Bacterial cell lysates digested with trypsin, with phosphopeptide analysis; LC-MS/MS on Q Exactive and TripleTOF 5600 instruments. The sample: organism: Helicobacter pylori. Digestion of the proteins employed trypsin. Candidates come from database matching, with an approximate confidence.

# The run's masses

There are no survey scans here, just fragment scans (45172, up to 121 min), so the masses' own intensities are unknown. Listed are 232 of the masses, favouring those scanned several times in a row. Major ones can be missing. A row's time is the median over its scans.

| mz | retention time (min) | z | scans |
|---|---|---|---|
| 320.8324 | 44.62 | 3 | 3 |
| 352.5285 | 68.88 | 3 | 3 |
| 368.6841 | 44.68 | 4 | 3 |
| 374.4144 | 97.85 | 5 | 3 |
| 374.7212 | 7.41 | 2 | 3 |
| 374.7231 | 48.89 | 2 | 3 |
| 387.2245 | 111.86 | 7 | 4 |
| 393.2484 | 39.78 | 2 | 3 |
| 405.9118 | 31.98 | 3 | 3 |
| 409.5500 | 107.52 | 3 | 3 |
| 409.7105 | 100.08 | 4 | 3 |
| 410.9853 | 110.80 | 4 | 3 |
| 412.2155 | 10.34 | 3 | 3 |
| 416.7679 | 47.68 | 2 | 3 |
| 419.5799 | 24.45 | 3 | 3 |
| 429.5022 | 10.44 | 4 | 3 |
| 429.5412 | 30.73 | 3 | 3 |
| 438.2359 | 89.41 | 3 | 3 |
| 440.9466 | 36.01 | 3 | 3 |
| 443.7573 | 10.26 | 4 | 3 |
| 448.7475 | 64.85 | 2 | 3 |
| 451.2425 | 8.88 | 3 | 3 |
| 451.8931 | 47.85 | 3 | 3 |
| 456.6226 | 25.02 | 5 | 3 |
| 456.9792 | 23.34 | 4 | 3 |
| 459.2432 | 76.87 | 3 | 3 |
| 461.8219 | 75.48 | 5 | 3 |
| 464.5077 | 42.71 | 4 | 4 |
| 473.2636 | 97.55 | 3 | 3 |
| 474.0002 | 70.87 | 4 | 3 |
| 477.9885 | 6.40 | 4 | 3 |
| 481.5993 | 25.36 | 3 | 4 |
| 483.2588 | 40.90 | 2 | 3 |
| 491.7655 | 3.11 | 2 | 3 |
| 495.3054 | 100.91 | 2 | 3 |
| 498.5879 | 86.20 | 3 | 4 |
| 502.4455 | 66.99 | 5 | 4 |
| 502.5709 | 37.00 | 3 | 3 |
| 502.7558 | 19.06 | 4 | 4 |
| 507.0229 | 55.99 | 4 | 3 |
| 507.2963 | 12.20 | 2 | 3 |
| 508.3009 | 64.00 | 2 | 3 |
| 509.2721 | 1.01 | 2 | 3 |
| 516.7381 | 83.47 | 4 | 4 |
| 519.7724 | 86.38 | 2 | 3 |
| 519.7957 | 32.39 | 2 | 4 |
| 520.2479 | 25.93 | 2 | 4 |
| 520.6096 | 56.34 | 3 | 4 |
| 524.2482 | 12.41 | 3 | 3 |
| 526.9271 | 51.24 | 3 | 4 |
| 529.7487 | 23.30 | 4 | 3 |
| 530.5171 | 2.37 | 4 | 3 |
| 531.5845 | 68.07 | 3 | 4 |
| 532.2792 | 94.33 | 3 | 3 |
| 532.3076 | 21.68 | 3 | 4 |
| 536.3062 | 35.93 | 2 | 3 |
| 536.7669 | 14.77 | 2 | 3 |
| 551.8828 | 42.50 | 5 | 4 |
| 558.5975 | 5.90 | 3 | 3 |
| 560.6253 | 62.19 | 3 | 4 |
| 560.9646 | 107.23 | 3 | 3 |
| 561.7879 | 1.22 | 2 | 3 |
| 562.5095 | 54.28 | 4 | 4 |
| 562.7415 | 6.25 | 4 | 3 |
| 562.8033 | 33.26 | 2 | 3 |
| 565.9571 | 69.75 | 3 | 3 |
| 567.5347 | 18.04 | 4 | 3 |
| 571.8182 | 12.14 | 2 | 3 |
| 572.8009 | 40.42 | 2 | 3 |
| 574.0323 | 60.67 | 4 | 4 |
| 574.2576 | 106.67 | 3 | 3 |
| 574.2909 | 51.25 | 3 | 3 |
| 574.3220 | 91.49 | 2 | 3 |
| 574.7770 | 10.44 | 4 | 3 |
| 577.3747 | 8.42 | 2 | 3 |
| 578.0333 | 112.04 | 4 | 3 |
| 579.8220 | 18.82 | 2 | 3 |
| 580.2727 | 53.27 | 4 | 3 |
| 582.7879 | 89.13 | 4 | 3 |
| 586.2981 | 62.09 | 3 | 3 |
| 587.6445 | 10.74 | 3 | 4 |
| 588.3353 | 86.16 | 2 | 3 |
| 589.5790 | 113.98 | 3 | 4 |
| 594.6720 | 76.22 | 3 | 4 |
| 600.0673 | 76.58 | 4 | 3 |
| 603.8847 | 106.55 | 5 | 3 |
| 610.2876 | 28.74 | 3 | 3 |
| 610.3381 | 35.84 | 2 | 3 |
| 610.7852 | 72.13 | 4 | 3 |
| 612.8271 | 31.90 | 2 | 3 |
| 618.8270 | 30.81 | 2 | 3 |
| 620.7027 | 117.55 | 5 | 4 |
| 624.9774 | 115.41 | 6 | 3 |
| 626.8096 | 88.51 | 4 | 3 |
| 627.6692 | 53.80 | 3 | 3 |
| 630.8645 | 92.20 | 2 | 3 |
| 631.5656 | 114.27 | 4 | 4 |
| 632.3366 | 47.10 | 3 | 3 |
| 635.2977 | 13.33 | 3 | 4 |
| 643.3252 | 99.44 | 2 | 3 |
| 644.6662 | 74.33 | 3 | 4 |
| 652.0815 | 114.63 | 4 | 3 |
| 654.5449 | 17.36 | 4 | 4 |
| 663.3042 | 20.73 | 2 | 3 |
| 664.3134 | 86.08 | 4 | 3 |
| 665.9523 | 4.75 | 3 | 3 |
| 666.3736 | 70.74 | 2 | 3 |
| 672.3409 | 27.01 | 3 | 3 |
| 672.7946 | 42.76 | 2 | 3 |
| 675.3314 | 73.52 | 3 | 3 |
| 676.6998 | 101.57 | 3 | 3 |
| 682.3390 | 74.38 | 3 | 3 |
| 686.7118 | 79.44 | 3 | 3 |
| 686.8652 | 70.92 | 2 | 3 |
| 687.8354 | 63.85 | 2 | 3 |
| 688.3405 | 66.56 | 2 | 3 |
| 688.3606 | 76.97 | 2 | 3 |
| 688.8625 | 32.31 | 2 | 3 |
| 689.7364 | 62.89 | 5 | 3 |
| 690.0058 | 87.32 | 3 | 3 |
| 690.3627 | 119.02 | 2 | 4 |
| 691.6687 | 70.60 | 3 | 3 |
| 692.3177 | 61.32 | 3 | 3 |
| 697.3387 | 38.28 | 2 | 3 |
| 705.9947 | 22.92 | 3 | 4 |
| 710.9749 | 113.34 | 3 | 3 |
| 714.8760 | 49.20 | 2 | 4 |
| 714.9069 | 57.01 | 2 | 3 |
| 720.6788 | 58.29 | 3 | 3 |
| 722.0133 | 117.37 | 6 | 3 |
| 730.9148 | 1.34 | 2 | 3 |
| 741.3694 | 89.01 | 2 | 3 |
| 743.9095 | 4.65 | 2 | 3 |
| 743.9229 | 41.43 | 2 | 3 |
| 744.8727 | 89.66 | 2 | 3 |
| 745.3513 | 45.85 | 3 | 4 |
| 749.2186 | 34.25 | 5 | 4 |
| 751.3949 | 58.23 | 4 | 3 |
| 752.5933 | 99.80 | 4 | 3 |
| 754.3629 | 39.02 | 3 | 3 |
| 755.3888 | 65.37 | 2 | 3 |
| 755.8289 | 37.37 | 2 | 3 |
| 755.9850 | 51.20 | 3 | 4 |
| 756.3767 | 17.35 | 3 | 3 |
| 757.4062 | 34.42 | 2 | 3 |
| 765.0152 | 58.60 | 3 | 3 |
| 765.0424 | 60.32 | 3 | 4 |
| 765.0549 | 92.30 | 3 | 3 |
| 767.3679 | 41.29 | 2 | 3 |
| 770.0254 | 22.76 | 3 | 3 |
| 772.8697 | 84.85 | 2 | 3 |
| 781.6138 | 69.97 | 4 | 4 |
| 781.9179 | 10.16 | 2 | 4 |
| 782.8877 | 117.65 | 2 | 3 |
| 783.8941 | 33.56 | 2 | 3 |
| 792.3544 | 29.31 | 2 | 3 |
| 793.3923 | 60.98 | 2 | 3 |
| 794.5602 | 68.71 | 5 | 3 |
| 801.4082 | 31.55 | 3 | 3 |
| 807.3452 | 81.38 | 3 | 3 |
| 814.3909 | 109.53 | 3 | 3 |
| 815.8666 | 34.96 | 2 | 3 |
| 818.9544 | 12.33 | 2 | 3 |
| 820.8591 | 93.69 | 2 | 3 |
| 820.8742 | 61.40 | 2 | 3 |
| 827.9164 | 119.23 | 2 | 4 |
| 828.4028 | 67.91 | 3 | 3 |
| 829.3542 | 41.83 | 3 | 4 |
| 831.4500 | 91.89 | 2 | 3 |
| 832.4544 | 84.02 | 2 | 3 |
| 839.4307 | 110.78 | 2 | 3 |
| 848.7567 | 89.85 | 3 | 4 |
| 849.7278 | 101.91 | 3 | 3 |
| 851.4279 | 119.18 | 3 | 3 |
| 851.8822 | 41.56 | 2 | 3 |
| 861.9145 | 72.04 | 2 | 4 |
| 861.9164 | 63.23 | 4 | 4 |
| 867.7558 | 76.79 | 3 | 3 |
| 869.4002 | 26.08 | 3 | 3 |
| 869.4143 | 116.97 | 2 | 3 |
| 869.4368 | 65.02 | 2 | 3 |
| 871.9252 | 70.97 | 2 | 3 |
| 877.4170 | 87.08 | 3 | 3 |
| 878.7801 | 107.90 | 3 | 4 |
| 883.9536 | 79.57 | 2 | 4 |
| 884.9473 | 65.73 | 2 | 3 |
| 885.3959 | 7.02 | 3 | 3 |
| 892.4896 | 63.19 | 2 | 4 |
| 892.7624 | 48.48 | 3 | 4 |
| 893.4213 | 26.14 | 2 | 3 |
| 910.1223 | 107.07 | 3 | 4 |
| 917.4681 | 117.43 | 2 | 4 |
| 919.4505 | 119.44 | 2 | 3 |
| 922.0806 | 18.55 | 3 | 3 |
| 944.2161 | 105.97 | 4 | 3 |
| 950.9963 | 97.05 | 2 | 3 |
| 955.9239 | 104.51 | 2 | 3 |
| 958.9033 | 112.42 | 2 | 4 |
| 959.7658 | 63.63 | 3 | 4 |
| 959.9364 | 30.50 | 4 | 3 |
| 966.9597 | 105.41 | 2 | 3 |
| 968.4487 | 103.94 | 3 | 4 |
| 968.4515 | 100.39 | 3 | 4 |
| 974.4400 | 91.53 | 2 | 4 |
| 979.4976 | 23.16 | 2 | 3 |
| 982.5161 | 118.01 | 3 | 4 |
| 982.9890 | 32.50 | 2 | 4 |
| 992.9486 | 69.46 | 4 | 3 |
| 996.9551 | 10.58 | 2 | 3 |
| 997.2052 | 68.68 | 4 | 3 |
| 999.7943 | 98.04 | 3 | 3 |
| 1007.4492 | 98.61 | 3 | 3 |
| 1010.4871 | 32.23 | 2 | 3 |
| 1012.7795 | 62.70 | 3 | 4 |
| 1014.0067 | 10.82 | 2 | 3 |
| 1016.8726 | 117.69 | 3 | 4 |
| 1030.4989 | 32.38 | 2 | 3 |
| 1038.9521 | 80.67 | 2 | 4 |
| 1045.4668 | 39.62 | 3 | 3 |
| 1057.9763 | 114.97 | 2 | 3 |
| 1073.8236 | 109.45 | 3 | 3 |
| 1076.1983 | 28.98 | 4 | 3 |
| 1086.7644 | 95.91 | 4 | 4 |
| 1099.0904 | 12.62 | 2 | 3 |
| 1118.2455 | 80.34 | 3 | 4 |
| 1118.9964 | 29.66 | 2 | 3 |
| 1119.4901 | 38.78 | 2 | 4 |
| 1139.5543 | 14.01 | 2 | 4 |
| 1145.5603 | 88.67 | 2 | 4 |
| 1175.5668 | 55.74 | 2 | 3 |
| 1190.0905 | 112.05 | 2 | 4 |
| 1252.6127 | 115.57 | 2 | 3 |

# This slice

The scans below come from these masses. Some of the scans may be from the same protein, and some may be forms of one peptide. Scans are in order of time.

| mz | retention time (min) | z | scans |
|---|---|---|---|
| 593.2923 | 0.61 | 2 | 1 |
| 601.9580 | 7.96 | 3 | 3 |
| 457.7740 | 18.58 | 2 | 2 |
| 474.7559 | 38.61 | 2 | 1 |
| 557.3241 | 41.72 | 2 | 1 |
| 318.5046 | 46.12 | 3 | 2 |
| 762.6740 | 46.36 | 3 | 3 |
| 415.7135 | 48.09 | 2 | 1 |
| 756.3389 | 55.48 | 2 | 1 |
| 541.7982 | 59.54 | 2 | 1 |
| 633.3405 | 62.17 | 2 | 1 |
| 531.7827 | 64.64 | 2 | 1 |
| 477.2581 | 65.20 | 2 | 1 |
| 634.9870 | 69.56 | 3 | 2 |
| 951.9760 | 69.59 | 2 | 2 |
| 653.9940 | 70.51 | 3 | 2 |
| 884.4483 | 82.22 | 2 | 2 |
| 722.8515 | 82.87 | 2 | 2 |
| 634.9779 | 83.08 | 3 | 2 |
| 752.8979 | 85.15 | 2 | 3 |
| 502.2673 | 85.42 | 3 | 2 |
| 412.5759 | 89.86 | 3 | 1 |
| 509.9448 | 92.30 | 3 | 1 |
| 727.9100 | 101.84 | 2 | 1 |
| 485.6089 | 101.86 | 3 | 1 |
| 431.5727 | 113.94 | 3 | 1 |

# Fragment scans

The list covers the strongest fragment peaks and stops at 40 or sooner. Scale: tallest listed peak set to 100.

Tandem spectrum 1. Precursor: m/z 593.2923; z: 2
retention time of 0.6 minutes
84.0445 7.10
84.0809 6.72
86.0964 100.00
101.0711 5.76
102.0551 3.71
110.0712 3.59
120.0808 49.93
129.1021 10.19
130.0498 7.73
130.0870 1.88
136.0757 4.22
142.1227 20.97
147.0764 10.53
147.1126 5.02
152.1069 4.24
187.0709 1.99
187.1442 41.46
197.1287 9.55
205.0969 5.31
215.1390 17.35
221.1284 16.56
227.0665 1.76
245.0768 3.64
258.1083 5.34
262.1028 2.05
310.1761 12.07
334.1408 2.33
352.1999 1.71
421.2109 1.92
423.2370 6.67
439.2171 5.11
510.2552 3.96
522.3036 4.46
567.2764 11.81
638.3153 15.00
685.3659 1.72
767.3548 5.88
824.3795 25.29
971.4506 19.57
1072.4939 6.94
Fragment assignments:
* 84.04 = imm E-H2O
* 84.08 = imm K-NH3
* 86.10 = imm L/I
* 102.06 = imm E
* 120.08 = imm F
* 129.10 = y1-H2O
* 130.09 = y1-NH3
* 136.08 = imm Y
* 147.11 = y1
* 187.07 = internal-GE
* 187.14 = a2
* 197.13 = b2-H2O
* 205.10 = internal-FG
* 215.14 = b2
* 258.11 = internal-GEA
* 310.18 = y2
* 334.14 = internal-FGE
* 421.21 = y3-H2O
* 439.22 = y3
* 510.26 = y4
* 567.28 = y5
* 638.32 = y6
* 767.35 = y7
* 824.38 = y8
* 971.45 = y9
* 1072.49 = y10
Rank 1: ITFGEAGAEYK [99%]
Source protein: Ubiquinol cytochrome C oxidoreductase (AA973_06480, A0A1A9HCZ4)

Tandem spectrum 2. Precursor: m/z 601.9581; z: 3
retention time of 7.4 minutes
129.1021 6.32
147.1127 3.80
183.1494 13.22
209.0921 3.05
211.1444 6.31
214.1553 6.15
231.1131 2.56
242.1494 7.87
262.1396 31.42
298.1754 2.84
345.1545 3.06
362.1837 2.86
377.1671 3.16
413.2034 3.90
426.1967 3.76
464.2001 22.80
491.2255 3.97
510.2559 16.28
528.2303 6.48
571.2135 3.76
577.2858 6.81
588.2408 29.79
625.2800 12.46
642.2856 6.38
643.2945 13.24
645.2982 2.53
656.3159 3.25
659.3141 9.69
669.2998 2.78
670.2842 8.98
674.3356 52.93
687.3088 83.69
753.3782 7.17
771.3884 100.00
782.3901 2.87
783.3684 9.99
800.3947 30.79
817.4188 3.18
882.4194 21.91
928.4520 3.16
Fragment assignments: nothing assigned
Rank 1: no peptide assigned

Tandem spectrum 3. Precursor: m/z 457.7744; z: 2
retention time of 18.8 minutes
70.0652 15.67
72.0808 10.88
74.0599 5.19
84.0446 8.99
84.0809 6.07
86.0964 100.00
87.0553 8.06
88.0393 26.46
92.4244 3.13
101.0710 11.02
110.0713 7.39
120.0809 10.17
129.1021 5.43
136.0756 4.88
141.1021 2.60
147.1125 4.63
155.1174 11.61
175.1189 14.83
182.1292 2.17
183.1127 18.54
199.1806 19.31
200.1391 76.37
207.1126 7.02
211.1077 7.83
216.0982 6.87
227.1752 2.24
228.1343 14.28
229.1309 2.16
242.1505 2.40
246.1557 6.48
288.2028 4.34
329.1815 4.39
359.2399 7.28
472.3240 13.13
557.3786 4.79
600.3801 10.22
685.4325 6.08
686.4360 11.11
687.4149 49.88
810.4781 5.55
Fragment assignments:
* 84.04 = imm Q-NH3
* 86.10 = imm L/I
* 87.06 = a1
* 101.07 = imm Q
* 175.12 = y1
* 199.18 = internal-IL-CO
* 200.14 = a2
* 211.11 = b2-NH3
* 216.10 = internal-SQ
* 227.18 = internal-IL
* 228.13 = b2
* 229.13 = y2-NH3
* 242.15 = internal-QI
* 246.16 = y2
* 329.18 = internal-LSQ
* 359.24 = y3
* 472.32 = y4
* 600.38 = y5
* 687.41 = y6
Rank 1: NLSQILAR [99%]
Source protein: LapA family protein (EC518_00585, A0A438Y0N8)

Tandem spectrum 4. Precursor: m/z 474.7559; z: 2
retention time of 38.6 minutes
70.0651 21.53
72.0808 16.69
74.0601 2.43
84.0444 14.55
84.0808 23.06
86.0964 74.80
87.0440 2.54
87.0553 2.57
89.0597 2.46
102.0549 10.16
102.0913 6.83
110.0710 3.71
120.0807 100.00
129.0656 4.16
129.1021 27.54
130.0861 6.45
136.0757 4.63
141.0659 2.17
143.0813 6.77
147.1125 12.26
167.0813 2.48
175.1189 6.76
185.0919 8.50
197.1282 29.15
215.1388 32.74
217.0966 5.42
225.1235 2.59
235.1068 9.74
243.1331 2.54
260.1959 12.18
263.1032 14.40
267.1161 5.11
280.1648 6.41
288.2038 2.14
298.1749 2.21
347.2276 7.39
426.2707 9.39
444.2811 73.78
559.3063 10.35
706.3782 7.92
Fragment assignments:
* 70.07 = imm P
* 84.04 = imm E-H2O
* 84.08 = imm K-NH3
* 86.10 = imm L/I
* 102.05 = a1
* 120.08 = imm F
* 129.10 = y1-H2O
* 130.09 = y1-NH3
* 147.11 = y1
* 167.08 = internal-PS-H2O
* 185.09 = internal-PS
* 215.14 = a2
* 225.12 = b2-H2O
* 235.11 = internal-FD-CO
* 243.13 = b2
* 260.20 = y2
* 263.10 = internal-FD
* 280.16 = internal-PSL-H2O
* 298.17 = internal-PSL
* 347.23 = y3
* 426.27 = y4-H2O
* 444.28 = y4
* 559.31 = y5
* 706.38 = y6
Rank 1: ELFDPSLK [98%]
Source protein: a variant or close relative of 8-amino-7-oxononanoate synthase (HP_0598, O25320)

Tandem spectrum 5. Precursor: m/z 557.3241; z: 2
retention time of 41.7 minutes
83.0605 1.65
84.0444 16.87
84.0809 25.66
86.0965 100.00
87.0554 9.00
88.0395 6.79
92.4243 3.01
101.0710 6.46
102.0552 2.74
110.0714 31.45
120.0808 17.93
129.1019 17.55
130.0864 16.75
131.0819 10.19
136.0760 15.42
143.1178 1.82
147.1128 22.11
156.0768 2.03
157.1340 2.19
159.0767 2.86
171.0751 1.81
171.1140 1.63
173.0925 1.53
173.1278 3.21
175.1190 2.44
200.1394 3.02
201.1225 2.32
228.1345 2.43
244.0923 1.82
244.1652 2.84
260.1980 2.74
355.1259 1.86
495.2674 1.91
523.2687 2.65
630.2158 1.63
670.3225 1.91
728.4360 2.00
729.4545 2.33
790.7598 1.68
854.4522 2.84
Fragment assignments:
* 84.08 = imm K-NH3
* 86.10 = imm L/I
* 87.06 = imm N
* 110.07 = imm H
* 120.08 = imm F
* 129.10 = y1-H2O
* 130.09 = y1-NH3
* 131.08 = a2
* 147.11 = y1
* 159.08 = b2
* 200.14 = internal-LN-CO
* 228.13 = internal-LN
* 244.17 = a3
* 260.20 = y2
* 495.27 = a5
* 523.27 = b5
* 670.32 = b6
* 728.44 = y6
* 854.45 = b8
Rank 1: SALNHFLAIK [99%]
Source protein: Anaphase-promoting protein (HG562_07345, A0AAE7PGK8)

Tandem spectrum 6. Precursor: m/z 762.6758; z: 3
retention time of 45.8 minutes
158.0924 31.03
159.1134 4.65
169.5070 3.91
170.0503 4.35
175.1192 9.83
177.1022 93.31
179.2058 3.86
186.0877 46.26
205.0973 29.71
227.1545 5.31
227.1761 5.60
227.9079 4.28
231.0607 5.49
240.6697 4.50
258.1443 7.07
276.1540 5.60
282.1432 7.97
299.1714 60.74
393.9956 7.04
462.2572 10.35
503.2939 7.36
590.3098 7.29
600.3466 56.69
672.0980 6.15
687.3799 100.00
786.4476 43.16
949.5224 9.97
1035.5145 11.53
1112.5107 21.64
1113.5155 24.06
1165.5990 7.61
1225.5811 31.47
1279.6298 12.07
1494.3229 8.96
Fragment assignments:
* 158.09 = y1-NH3
* 175.12 = y1
* 177.10 = a2
* 205.10 = b2
* 503.29 = y4
* 600.35 = y5
* 687.38 = y6
* 786.45 = y7
* 1279.63 = y11
Rank 1: GFDGSFSDGHNDTYVSPSQIR [90%]
Source protein: Transcription termination factor Rho (rho, Q9ZLS9)

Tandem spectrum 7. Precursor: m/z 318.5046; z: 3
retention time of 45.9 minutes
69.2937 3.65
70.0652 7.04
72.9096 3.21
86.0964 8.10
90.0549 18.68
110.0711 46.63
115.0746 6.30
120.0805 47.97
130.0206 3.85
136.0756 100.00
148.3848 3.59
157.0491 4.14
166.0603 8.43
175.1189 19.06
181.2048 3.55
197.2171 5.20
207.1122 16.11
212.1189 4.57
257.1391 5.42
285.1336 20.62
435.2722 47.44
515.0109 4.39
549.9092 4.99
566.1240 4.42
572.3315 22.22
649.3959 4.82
Fragment assignments:
* 86.10 = imm L/I
* 110.07 = imm H
* 120.08 = imm F
* 136.08 = imm Y
* 175.12 = y1
* 207.11 = a2
* 257.14 = internal-FH-CO
* 285.13 = internal-FH
* 435.27 = y3
* 572.33 = y4
Rank 1: AYFHFLR [85%] / another sequence or form [15%]
Source protein: Anaphase-promoting protein (HG562_07345, A0AAE7PGK8)

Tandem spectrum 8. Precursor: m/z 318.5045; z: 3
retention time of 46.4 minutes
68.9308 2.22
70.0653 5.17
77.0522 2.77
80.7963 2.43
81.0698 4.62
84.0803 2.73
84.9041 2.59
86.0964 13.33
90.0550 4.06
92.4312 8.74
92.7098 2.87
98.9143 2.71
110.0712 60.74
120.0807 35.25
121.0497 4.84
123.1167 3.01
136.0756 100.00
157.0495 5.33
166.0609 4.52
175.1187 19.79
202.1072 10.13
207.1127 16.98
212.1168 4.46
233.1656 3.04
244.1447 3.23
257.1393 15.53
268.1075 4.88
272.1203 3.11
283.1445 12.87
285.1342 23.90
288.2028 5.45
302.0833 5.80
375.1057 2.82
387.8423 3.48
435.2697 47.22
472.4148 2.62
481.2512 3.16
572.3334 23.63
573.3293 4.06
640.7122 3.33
Same precursor as scan 7. Recurring here: scan 7's y1, y3 and y4.
Fragment assignments:
* 86.10 = imm L/I
* 110.07 = imm H
* 120.08 = imm F
* 136.08 = imm Y
* 175.12 = y1
* 207.11 = a2
* 257.14 = internal-FH-CO
* 285.13 = internal-FH
* 288.20 = y2
* 435.27 = y3
* 572.33 = y4
Rank 1: AYFHFLR [95%]
Source protein: Anaphase-promoting protein (HG562_07345, A0AAE7PGK8)

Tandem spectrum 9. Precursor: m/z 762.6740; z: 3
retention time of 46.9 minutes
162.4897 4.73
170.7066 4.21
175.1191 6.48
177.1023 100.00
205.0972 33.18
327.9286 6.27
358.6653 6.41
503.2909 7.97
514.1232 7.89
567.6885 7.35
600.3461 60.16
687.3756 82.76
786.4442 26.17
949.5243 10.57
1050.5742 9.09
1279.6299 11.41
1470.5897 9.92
The same precursor as scan 6. Recurring here: scan 6's b2, y1, y4, y5, y6, y7 and y11.
Fragment assignments:
* 175.12 = y1
* 177.10 = a2
* 205.10 = b2
* 503.29 = y4
* 600.35 = y5
* 687.38 = y6
* 786.44 = y7
* 949.52 = y8
* 1050.57 = y9
* 1279.63 = y11
Rank 1: GFDGSFSDGHNDTYVSPSQIR [90%]
Source protein: Transcription termination factor Rho (rho, Q9ZLS9)

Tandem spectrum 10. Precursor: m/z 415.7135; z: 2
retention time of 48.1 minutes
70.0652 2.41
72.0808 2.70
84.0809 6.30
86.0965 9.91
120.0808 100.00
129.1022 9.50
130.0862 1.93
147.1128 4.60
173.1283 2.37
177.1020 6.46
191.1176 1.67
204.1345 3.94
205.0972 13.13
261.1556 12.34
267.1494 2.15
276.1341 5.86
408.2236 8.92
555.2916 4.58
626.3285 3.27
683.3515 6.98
Fragment assignments:
* 84.08 = imm K-NH3
* 120.08 = imm F
* 129.10 = y1-H2O
* 130.09 = y1-NH3
* 147.11 = y1
* 177.10 = a2
* 204.13 = y2
* 205.10 = b2
* 261.16 = y3
* 276.13 = b3
* 408.22 = y4
* 555.29 = y5
* 626.33 = y6
* 683.35 = y7
Rank 1: FGAFFGGK [99%]
Source protein: Glycerol-3-phosphate dehydrogenase [NAD(P)+] (gpsA, O25614)

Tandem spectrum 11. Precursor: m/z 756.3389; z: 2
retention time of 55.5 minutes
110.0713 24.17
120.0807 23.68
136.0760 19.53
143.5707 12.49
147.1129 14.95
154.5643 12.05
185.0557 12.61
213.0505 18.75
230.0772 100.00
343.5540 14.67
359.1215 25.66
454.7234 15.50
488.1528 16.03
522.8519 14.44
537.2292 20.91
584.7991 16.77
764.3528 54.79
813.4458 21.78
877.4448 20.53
Fragment assignments:
* 120.08 = imm F
* 147.11 = y1
* 213.05 = b2-NH3
* 230.08 = b2
* 359.12 = b3
* 488.15 = b4
* 537.23 = y4
* 764.35 = y6
* 813.45 = y7-CH4SO
* 877.44 = y7
Rank 1: DNEEFLNLM(ox)NEK [99%]
Source protein: Transcription termination factor Rho (rho, Q9ZLS9)

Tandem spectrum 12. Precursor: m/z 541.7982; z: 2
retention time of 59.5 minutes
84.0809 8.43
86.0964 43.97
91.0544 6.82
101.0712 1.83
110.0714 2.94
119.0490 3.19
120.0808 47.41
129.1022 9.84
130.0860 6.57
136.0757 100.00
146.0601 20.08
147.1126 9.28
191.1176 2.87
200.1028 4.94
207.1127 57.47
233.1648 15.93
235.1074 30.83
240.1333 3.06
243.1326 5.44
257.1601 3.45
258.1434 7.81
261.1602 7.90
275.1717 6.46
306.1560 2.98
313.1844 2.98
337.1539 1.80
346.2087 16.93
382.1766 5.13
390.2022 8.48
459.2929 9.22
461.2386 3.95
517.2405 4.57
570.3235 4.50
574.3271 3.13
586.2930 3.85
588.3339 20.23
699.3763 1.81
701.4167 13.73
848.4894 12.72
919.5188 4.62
Fragment assignments:
* 84.08 = imm K-NH3
* 86.10 = imm L/I
* 101.07 = imm Q
* 120.08 = imm F
* 129.10 = y1-H2O
* 130.09 = y1-NH3
* 136.08 = imm Y
* 147.11 = y1
* 200.10 = internal-AQ
* 207.11 = a2
* 233.16 = internal-FI-CO
* 235.11 = b2
* 243.13 = internal-IE
* 257.16 = y2-H2O
* 258.14 = y2-NH3
* 261.16 = internal-FI
* 275.17 = y2
* 313.18 = internal-IAQ
* 346.21 = y3
* 382.18 = b3
* 390.20 = internal-FIE
* 459.29 = y4
* 461.24 = internal-AFIE
* 570.32 = y5-H2O
* 588.33 = y5
* 701.42 = y6
* 848.49 = y7
* 919.52 = y8
Rank 1: YAFIEIAQK [99%]
Source protein: LapA family protein (EC518_00585, A0A438Y0N8)

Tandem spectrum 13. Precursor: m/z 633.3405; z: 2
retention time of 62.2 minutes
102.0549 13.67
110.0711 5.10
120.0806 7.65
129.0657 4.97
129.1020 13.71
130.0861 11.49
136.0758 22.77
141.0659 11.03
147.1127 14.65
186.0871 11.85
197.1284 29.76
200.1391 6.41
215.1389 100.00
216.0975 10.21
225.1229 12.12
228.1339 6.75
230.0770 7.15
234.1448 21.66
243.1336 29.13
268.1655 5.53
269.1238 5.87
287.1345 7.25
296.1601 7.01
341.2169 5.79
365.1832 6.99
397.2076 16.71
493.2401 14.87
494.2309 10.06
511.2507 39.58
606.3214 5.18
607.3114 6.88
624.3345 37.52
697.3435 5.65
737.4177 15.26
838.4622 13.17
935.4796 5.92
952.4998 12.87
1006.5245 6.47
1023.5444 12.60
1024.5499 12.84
Fragment assignments:
* 102.05 = a1
* 129.10 = y1-H2O
* 130.09 = y1-NH3
* 136.08 = imm Y
* 147.11 = y1
* 186.09 = internal-AN
* 200.14 = internal-LN-CO
* 215.14 = a2
* 216.10 = internal-NT
* 225.12 = b2-H2O
* 228.13 = internal-LN
* 234.14 = y2
* 243.13 = b2
* 269.12 = internal-ANT-H2O
* 287.13 = internal-ANT
* 296.16 = b3-H2O
* 341.22 = internal-LLN
* 397.21 = y3
* 493.24 = y4-H2O
* 511.25 = y4
* 606.32 = y5-H2O
* 607.31 = y5-NH3
* 624.33 = y5
* 737.42 = y6
* 838.46 = y7
* 935.48 = y8-NH3
* 952.50 = y8
* 1006.52 = y9-NH3
* 1023.54 = y9
* 1024.55 = y9 M+1
Rank 1: ELANTLLNYSK [99%]
Source protein: 8-amino-7-oxononanoate synthase (HP_0598, O25320)

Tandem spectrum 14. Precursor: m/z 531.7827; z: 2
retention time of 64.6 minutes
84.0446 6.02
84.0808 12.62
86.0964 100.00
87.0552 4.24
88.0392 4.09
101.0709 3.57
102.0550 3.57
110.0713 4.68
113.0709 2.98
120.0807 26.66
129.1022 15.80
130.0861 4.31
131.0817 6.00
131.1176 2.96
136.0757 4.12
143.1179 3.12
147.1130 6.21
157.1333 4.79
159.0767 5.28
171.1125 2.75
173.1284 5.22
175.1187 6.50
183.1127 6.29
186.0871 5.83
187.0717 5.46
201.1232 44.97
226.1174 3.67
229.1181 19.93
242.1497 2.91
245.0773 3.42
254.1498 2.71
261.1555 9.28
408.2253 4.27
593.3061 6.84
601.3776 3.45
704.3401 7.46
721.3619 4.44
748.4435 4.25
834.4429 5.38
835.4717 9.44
Fragment assignments:
* 84.04 = imm Q-NH3
* 84.08 = imm K-NH3
* 86.10 = imm L/I
* 87.06 = imm N
* 88.04 = a1
* 101.07 = imm Q
* 120.08 = imm F
* 129.10 = y1-H2O
* 130.09 = y1-NH3
* 147.11 = y1
* 186.09 = internal-NA
* 201.12 = a2
* 229.12 = b2
* 242.15 = internal-LQ
* 261.16 = y2
* 408.23 = y3
* 593.31 = y5
* 704.34 = y6-NH3
* 721.36 = y6
* 834.44 = y7
Rank 1: DLLQNAFNK [99%]
Source protein: 8-amino-7-oxononanoate synthase (HP_0598, O25320)

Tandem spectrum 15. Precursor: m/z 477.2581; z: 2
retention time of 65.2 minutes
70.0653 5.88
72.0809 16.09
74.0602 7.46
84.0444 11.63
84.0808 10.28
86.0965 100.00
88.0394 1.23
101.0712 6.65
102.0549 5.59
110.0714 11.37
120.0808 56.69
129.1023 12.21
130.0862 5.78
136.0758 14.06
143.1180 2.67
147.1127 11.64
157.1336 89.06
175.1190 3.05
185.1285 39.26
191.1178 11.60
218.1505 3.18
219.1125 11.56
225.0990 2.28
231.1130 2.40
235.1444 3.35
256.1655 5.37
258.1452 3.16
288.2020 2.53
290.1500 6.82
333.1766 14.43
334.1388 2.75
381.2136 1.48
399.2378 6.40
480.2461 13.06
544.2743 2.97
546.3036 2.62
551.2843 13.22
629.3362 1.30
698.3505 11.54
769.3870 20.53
Fragment assignments:
* 84.04 = imm E-H2O
* 84.08 = imm K-NH3
* 86.10 = imm L/I
* 102.05 = imm E
* 120.08 = imm F
* 129.10 = y1-H2O
* 130.09 = y1-NH3
* 147.11 = y1
* 157.13 = a2
* 185.13 = b2
* 191.12 = internal-AF-CO
* 219.11 = internal-AF
* 256.17 = b3
* 258.15 = y2-H2O
* 290.15 = internal-AFA
* 333.18 = y3
* 334.14 = internal-FGE
* 480.25 = y4
* 551.28 = y5
* 698.35 = y6
* 769.39 = y7
Rank 1: ALAFAFGEK [99%]
Source protein: Glycerol-3-phosphate dehydrogenase [NAD(P)+] (gpsA, O25614)
Probably co-isolated: RLEFTQLYYAK/3 at m/z 477.93, with y2 218.15, y3 381.21, b3 399.24, y4 544.27, b4 546.30

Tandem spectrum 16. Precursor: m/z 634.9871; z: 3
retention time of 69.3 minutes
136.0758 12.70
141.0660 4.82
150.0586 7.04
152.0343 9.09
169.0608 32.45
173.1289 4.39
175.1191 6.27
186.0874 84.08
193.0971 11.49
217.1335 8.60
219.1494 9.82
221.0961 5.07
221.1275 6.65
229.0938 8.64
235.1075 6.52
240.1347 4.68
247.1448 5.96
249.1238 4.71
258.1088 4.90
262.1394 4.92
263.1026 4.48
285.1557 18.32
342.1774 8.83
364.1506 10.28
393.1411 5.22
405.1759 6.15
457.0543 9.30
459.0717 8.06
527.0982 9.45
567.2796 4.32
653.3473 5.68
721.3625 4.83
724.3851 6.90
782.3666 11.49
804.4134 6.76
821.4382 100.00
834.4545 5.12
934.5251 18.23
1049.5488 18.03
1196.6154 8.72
Fragment assignments:
* 169.06 = b2-NH3
* 175.12 = y1
* 186.09 = b2
* 219.15 = internal-VF-CO
* 221.13 = internal-TF-CO
* 229.09 = internal-NN
* 235.11 = internal-FS
* 247.14 = internal-VF
* 249.12 = internal-TF
* 263.10 = internal-FD
* 285.16 = b3
* 364.15 = internal-TFD
* 653.35 = y5
* 724.39 = y6
* 804.41 = y7-NH3
* 821.44 = y7
* 934.53 = y8
* 1049.55 = y9
* 1196.62 = y10
Rank 1: GQVFSSTFDLPANNHIR [99%]
Source protein: Transcription termination factor Rho (rho, Q9ZLS9)

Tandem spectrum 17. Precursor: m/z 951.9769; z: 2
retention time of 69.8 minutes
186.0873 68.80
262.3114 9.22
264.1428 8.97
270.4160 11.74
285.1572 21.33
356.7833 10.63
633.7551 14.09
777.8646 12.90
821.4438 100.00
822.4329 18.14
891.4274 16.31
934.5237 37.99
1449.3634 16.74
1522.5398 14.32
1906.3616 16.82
Same neutral mass as scan 16, in a different charge state. Shared peaks include scan 16's b2, b3, y7 and y8.
Fragment assignments:
* 186.09 = b2
* 285.16 = b3
* 821.44 = y7
* 934.52 = y8
Rank 1: GQVFSSTFDLPANNHIR [90%]
Source protein: Transcription termination factor Rho (rho, Q9ZLS9)

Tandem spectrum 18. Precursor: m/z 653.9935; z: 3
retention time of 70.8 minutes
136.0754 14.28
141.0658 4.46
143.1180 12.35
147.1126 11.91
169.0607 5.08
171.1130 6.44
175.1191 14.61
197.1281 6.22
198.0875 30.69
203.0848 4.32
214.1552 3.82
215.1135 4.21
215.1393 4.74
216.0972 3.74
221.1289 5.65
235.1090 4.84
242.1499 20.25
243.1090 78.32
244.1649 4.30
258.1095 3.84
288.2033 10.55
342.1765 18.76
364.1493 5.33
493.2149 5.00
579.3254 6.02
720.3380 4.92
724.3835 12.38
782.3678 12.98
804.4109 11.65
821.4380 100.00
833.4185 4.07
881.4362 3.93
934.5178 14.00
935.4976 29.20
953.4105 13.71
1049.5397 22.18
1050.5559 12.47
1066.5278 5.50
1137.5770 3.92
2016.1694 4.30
Relative to scan 16, this peptide measures about 57.02 Da heavier. Recurring here: scan 16's y1, y6, y7, y8 and y9. Moved by the same mass: that scan's b2 to 243.11, b3 to 342.18.
Fragment assignments:
* 175.12 = y1
* 215.11 = a2
* 235.11 = internal-FS
* 243.11 = b2
* 288.20 = y2
* 342.18 = b3
* 364.15 = internal-TFD
* 724.38 = y6
* 804.41 = y7-NH3
* 821.44 = y7
* 934.52 = y8
* 1049.54 = y9
Rank 1: (cam)-GQVFSSTFDLPANNHIR [75%] / another sequence or form [25%]
Source protein: Transcription termination factor Rho (rho, Q9ZLS9), if the peptide is right

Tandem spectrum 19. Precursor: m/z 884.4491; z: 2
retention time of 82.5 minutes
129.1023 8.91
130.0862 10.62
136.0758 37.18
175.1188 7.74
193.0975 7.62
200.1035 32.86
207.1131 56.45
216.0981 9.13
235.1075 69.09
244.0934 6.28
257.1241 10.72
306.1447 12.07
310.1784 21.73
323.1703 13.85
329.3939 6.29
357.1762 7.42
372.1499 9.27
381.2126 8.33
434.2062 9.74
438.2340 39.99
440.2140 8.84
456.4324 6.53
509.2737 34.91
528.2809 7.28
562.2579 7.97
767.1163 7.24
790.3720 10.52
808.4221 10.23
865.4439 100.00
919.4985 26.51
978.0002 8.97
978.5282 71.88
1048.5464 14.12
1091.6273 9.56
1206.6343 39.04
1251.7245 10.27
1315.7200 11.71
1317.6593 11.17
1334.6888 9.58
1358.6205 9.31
Fragment assignments:
* 129.10 = y1-H2O
* 130.09 = y1-NH3
* 136.08 = imm Y
* 200.10 = internal-AQ
* 207.11 = a2
* 216.10 = internal-QD-CO
* 235.11 = b2
* 244.09 = internal-QD
* 257.12 = internal-QQ
* 306.14 = b3
* 310.18 = y2
* 357.18 = internal-QDI
* 372.15 = internal-QQD
* 381.21 = y3
* 434.21 = b4
* 438.23 = y4
* 509.27 = y5
* 562.26 = b5
* 790.37 = b7
* 808.42 = y8
* 865.44 = y9
* 978.53 = y10
* 1091.63 = y11
* 1206.63 = y12
* 1317.66 = y13-NH3
* 1334.69 = y13
Rank 1: AYAQQDIIGGEIAGAYK [99%]
Source protein: Glycerol-3-phosphate dehydrogenase [NAD(P)+] (gpsA, O25614)

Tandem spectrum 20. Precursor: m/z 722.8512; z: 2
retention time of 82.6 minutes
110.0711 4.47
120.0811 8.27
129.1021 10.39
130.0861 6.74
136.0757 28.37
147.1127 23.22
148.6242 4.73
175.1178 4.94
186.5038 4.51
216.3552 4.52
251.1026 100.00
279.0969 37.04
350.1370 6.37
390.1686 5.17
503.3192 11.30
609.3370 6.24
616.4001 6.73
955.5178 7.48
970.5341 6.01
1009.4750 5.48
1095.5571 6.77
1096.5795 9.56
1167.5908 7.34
Fragment assignments:
* 129.10 = y1-H2O
* 130.09 = y1-NH3
* 136.08 = imm Y
* 147.11 = y1
* 251.10 = a2
* 279.10 = b2
* 350.14 = b3
* 503.32 = y5
* 616.40 = y6
* 1095.56 = y10
Rank 1: DYASNDYLGLSVK [90%]
Source protein: 8-amino-7-oxononanoate synthase (HP_0598, O25320) (or a close relative)

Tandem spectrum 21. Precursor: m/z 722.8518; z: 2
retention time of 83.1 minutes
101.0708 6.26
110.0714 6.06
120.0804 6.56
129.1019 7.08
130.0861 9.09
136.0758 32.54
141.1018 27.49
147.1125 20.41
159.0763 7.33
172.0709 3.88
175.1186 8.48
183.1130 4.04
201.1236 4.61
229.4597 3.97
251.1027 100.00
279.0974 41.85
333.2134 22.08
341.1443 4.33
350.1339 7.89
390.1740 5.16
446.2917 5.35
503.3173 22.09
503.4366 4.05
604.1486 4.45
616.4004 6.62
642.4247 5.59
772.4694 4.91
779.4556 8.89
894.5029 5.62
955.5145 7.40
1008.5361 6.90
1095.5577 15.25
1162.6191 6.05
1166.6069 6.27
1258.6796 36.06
Same precursor as scan 20. Recurring here: that scan's b2, b3, y1, y5, y6 and y10.
Fragment assignments:
* 129.10 = y1-H2O
* 130.09 = y1-NH3
* 136.08 = imm Y
* 147.11 = y1
* 159.08 = internal-AS
* 183.11 = internal-LS-H2O
* 201.12 = internal-LS
* 251.10 = a2
* 279.10 = b2
* 333.21 = y3
* 350.13 = b3
* 446.29 = y4
* 503.32 = y5
* 616.40 = y6
* 779.46 = y7
* 894.50 = y8
* 1008.54 = y9
* 1095.56 = y10
* 1166.61 = y11
Rank 1: DYASNDYLGLSVK [99%]
Source protein: 8-amino-7-oxononanoate synthase (HP_0598, O25320) (or a close relative)

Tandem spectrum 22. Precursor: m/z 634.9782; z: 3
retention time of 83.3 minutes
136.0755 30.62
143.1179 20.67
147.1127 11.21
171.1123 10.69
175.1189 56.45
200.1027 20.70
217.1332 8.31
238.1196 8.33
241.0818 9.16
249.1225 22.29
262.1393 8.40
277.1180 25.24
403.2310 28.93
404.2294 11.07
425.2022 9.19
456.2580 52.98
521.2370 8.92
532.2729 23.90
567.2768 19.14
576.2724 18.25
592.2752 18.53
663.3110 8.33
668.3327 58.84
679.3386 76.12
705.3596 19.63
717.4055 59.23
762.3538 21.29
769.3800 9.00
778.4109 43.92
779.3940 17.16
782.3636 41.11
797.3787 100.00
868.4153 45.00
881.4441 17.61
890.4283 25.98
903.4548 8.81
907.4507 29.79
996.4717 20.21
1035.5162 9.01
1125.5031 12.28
Fragment assignments: nothing assigned
Rank 1: not identified

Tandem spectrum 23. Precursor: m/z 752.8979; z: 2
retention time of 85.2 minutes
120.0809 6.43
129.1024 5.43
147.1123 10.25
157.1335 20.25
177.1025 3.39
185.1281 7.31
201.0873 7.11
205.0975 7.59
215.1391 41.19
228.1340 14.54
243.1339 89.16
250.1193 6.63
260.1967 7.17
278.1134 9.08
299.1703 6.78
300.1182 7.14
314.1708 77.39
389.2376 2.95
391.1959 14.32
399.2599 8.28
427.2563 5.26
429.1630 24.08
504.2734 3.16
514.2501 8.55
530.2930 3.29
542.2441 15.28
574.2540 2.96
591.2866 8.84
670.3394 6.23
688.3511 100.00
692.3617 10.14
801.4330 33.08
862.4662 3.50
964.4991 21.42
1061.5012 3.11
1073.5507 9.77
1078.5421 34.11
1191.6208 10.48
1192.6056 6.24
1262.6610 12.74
Fragment assignments:
* 129.10 = y1-H2O
* 147.11 = y1
* 157.13 = internal-AI-CO
* 185.13 = internal-AI
* 201.09 = internal-EA
* 215.14 = a2
* 228.13 = internal-IN
* 243.13 = b2
* 250.12 = internal-NY-CO
* 260.20 = y2
* 278.11 = internal-NY
* 299.17 = internal-AIN
* 300.12 = internal-PSD
* 314.17 = b3
* 389.24 = y3
* 391.20 = internal-INY
* 399.26 = a4
* 427.26 = b4
* 429.16 = internal-PSDE
* 542.24 = internal-PSDEI
* 670.34 = y6-H2O
* 688.35 = y6
* 801.43 = y7
* 964.50 = y8
* 1078.54 = y9
* 1191.62 = y10
* 1262.66 = y11
Rank 1: IEAINYLPSDEIK [99%]
Source protein: Transcription termination factor Rho (rho, Q9ZLS9)

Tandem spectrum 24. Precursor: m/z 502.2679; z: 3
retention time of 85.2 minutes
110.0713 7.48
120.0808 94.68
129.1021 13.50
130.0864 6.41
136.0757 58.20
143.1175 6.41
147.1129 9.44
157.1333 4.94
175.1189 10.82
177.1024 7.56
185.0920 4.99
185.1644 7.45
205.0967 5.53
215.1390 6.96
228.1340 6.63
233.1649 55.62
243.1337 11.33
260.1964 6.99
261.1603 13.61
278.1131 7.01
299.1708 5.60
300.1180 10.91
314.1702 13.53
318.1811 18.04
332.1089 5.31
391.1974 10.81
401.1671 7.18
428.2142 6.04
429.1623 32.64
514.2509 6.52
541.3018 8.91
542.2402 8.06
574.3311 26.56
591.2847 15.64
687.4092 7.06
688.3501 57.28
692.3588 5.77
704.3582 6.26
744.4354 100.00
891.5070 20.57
Same neutral mass as scan 23, in a different charge state and at about the same time. The peaks in common include that scan's b2, b3, y1, y2 and y6.
Fragment assignments:
* 129.10 = y1-H2O
* 130.09 = y1-NH3
* 136.08 = imm Y
* 147.11 = y1
* 215.14 = a2
* 243.13 = b2
* 260.20 = y2
* 299.17 = internal-AIN
* 300.12 = internal-PSD
* 314.17 = b3
* 332.11 = internal-SDE
* 391.20 = internal-INY
* 428.21 = internal-EAIN
* 429.16 = internal-PSDE
* 541.30 = b5
* 688.35 = y6
* 704.36 = b6
Rank 1: IEAINYLPSDEIK [99%]
Source protein: Transcription termination factor Rho (rho, Q9ZLS9)
Probably co-isolated: LFGLANTIR/2 at m/z 502.80, with y1 175.12, b2 261.16, b3 318.18, y5 574.33, y6 687.41, y7 744.44, y8 891.51

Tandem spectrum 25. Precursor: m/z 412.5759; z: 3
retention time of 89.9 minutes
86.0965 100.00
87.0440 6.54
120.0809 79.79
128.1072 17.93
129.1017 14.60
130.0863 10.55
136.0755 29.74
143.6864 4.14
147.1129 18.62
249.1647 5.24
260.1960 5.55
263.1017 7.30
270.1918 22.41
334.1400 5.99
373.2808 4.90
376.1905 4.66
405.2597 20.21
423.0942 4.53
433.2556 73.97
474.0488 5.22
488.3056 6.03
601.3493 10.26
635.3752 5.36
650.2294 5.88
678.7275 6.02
Fragment assignments:
* 86.10 = imm L/I
* 120.08 = imm F
* 129.10 = y1-H2O
* 130.09 = y1-NH3
* 136.08 = imm Y
* 147.11 = y1
* 260.20 = y2
* 263.10 = internal-FD
* 270.19 = b2
* 334.14 = internal-AFD
* 373.28 = y3
* 405.26 = a3
* 433.26 = b3
* 488.31 = y4
* 601.35 = b5
* 635.38 = y5
Rank 1: RIYPAFDILK [99%]
Source protein: Transcription termination factor Rho (rho, Q9ZLS9)

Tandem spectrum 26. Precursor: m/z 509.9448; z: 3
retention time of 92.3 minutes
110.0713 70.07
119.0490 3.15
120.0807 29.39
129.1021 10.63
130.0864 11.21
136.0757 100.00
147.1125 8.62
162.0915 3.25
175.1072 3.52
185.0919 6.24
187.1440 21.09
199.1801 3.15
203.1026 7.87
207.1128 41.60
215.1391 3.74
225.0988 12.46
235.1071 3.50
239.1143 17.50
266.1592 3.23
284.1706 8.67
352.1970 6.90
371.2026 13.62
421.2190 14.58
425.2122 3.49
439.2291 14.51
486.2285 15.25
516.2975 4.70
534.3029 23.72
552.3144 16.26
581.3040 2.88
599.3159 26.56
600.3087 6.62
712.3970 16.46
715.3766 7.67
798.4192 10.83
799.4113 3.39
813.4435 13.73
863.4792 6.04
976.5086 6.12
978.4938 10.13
Fragment assignments:
* 110.07 = imm H
* 129.10 = y1-H2O
* 130.09 = y1-NH3
* 136.08 = imm Y
* 147.11 = y1
* 187.14 = internal-TL-CO
* 215.14 = internal-TL
* 225.10 = internal-SH
* 235.11 = y4-NH3++
* 239.11 = b2
* 266.16 = y2-H2O
* 284.17 = y2
* 352.20 = b3
* 371.20 = y3
* 421.22 = b4-H2O
* 439.23 = b4
* 486.23 = y4
* 534.30 = b5-H2O
* 552.31 = b5
* 581.30 = y5-H2O
* 599.32 = y5
* 712.40 = y6
* 715.38 = b6
* 798.42 = b7-H2O
* 813.44 = y7
* 976.51 = y8
Rank 1: HTLSIYTLLDSHK [99%]
Source protein: Anaphase-promoting protein (HG562_07345, A0AAE7PGK8)

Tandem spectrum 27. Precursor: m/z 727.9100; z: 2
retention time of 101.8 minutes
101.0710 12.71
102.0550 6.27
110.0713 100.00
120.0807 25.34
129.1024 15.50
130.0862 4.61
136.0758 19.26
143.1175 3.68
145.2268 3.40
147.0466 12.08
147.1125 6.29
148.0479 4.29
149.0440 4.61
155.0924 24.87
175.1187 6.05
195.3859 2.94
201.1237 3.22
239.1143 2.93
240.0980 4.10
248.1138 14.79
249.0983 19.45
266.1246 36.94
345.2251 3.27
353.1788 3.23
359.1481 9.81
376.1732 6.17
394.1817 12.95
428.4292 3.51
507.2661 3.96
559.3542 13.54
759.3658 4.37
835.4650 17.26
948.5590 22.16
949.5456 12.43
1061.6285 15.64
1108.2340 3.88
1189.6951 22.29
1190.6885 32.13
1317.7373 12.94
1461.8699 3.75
Fragment assignments:
* 101.07 = imm Q
* 102.06 = imm E
* 110.07 = imm H
* 120.08 = imm F
* 175.12 = y1
* 248.11 = b2-H2O
* 249.10 = b2-NH3
* 266.12 = b2
* 345.23 = y3
* 376.17 = b3-H2O
* 394.18 = b3
* 507.27 = b4
* 559.35 = y5
* 835.47 = y7
* 948.56 = y8
* 1061.63 = y9
* 1189.70 = y10
* 1190.69 = y10 M+1
* 1317.74 = y11
Rank 1: HQQIIFETLGIR [99%]
Source protein: 8-amino-7-oxononanoate synthase (HP_0598, O25320)

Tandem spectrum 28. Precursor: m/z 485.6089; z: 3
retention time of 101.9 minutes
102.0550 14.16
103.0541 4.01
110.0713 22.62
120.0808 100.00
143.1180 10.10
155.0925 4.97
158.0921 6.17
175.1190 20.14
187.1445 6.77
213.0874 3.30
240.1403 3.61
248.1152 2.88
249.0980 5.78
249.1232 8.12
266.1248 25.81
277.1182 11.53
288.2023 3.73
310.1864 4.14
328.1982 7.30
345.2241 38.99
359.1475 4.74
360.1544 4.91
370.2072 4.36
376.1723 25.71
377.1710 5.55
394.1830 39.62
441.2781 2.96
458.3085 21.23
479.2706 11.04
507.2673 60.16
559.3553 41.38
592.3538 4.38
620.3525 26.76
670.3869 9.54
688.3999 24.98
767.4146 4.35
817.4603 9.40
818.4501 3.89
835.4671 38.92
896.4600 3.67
Same neutral mass as scan 27, at another charge and at about the same time. Recurring here: that scan's b2, b3, b4, y1, y3, y5 and y7.
Fragment assignments:
* 102.06 = imm E
* 110.07 = imm H
* 120.08 = imm F
* 158.09 = y1-NH3
* 175.12 = y1
* 248.12 = b2-H2O
* 249.10 = b2-NH3
* 249.12 = internal-FE-CO
* 266.12 = b2
* 277.12 = internal-FE
* 288.20 = y2
* 328.20 = y3-NH3
* 345.22 = y3
* 370.21 = internal-QQI
* 376.17 = b3-H2O
* 394.18 = b3
* 441.28 = y4-NH3
* 458.31 = y4
* 479.27 = a4
* 507.27 = b4
* 559.36 = y5
* 592.35 = a5
* 620.35 = b5
* 670.39 = y6-H2O
* 688.40 = y6
* 767.41 = b6
* 817.46 = y7-H2O
* 835.47 = y7
* 896.46 = b7
Rank 1: HQQIIFETLGIR [99%]
Source protein: 8-amino-7-oxononanoate synthase (HP_0598, O25320)

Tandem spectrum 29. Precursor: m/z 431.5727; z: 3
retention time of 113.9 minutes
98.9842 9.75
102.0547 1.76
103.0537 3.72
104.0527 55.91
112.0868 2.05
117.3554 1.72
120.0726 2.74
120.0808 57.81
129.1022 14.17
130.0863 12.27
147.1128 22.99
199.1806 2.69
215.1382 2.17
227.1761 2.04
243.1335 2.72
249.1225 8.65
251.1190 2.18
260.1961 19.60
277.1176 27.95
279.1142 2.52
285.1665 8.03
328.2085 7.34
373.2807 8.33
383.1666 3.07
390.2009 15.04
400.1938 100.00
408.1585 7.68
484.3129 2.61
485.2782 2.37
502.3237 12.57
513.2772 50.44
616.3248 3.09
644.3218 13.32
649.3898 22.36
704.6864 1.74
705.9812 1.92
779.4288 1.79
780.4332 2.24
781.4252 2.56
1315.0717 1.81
Fragment assignments:
* 102.05 = imm E
* 104.05 = imm M
* 112.09 = imm R-NH3
* 120.08 = imm F
* 129.10 = y1-H2O
* 130.09 = y1-NH3
* 147.11 = y1
* 199.18 = internal-IL-CO
* 215.14 = internal-EI-CO
* 227.18 = internal-IL
* 243.13 = internal-EI
* 249.12 = internal-FE-CO
* 251.12 = internal-MF-CO
* 260.20 = y2
* 277.12 = internal-FE
* 279.11 = internal-MF
* 285.17 = b2
* 373.28 = y3
* 383.17 = b3-NH3
* 390.20 = internal-FEI
* 400.19 = b3
* 408.16 = internal-MFE
* 484.31 = y4-H2O
* 502.32 = y4
* 513.28 = b4
* 616.32 = a5
* 644.32 = b5
* 649.39 = y5
* 780.43 = y6
Rank 1: RQDLMFEILK [99%]
Source protein: Transcription termination factor Rho (rho, Q9ZLS9)

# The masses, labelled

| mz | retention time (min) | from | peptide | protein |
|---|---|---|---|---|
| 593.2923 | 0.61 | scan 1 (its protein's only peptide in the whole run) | ITFGEAGAEYK | Ubiquinol cytochrome C oxidoreductase (A0A1A9HCZ4) (rests on one peptide) |
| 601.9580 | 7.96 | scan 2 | unknown | - |
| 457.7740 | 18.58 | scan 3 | NLSQILAR | LapA family protein (A0A438Y0N8) |
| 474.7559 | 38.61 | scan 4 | ELFDPSLK | a variant or close relative of HP_0598 |
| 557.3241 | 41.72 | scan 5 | SALNHFLAIK | Anaphase-promoting protein (A0AAE7PGK8) |
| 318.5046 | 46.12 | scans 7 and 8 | AYFHFLR | Anaphase-promoting protein (A0AAE7PGK8) |
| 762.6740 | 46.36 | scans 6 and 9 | GFDGSFSDGHNDTYVSPSQIR | rho |
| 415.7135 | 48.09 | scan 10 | FGAFFGGK | gpsA |
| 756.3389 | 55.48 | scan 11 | DNEEFLNLM(ox)NEK | rho |
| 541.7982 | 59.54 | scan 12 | YAFIEIAQK | LapA family protein (A0A438Y0N8) |
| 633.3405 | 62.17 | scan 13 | ELANTLLNYSK | HP_0598 |
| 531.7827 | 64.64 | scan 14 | DLLQNAFNK | HP_0598 |
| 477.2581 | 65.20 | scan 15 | ALAFAFGEK | gpsA |
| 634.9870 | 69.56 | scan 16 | GQVFSSTFDLPANNHIR | rho |
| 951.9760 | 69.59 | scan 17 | GQVFSSTFDLPANNHIR | rho |
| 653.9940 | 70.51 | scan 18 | (cam)-GQVFSSTFDLPANNHIR (uncertain) | rho, if the peptide is right |
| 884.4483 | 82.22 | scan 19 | AYAQQDIIGGEIAGAYK | gpsA |
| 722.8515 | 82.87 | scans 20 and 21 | DYASNDYLGLSVK | HP_0598 (or a close relative) |
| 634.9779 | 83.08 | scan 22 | unknown | - |
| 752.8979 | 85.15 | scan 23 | IEAINYLPSDEIK | rho |
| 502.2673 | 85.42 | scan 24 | IEAINYLPSDEIK | rho |
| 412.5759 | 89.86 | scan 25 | RIYPAFDILK | rho |
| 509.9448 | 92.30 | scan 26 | HTLSIYTLLDSHK | Anaphase-promoting protein (A0AAE7PGK8) |
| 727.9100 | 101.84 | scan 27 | HQQIIFETLGIR | HP_0598 |
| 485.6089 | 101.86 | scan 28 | HQQIIFETLGIR | HP_0598 |
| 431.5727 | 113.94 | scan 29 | RQDLMFEILK | rho |

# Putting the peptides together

- Scans 3 and 12: 2 peptides of LapA family protein (EC518_00585, A0A438Y0N8). These scans cover residues 105-112 and 192-200 of its 337 residues.
- Scans 4, 13, 14, 20, 21, 27 and 28: 5 peptides of 8-amino-7-oxononanoate synthase (HP_0598, O25320) or of its close relatives.
- Scans 5, 7, 8 and 26: 3 peptides of Anaphase-promoting protein (HG562_07345, A0AAE7PGK8). These scans cover residues 521-527, 656-668 and 803-812 of its 844 residues.
- Scans 6, 9, 11, 16, 17, 23, 24, 25 and 29: 6 peptides of Transcription termination factor Rho (rho, Q9ZLS9). These scans cover residues 53-62, 89-109, 138-150, 244-260, 372-381 and 427-438 of its 438 residues. Scan 18 may belong here too.
- Scans 10, 15 and 19: 3 peptides of Glycerol-3-phosphate dehydrogenase [NAD(P)+] (gpsA, O25614). These scans cover residues 14-22, 161-177 and 211-218 of its 312 residues.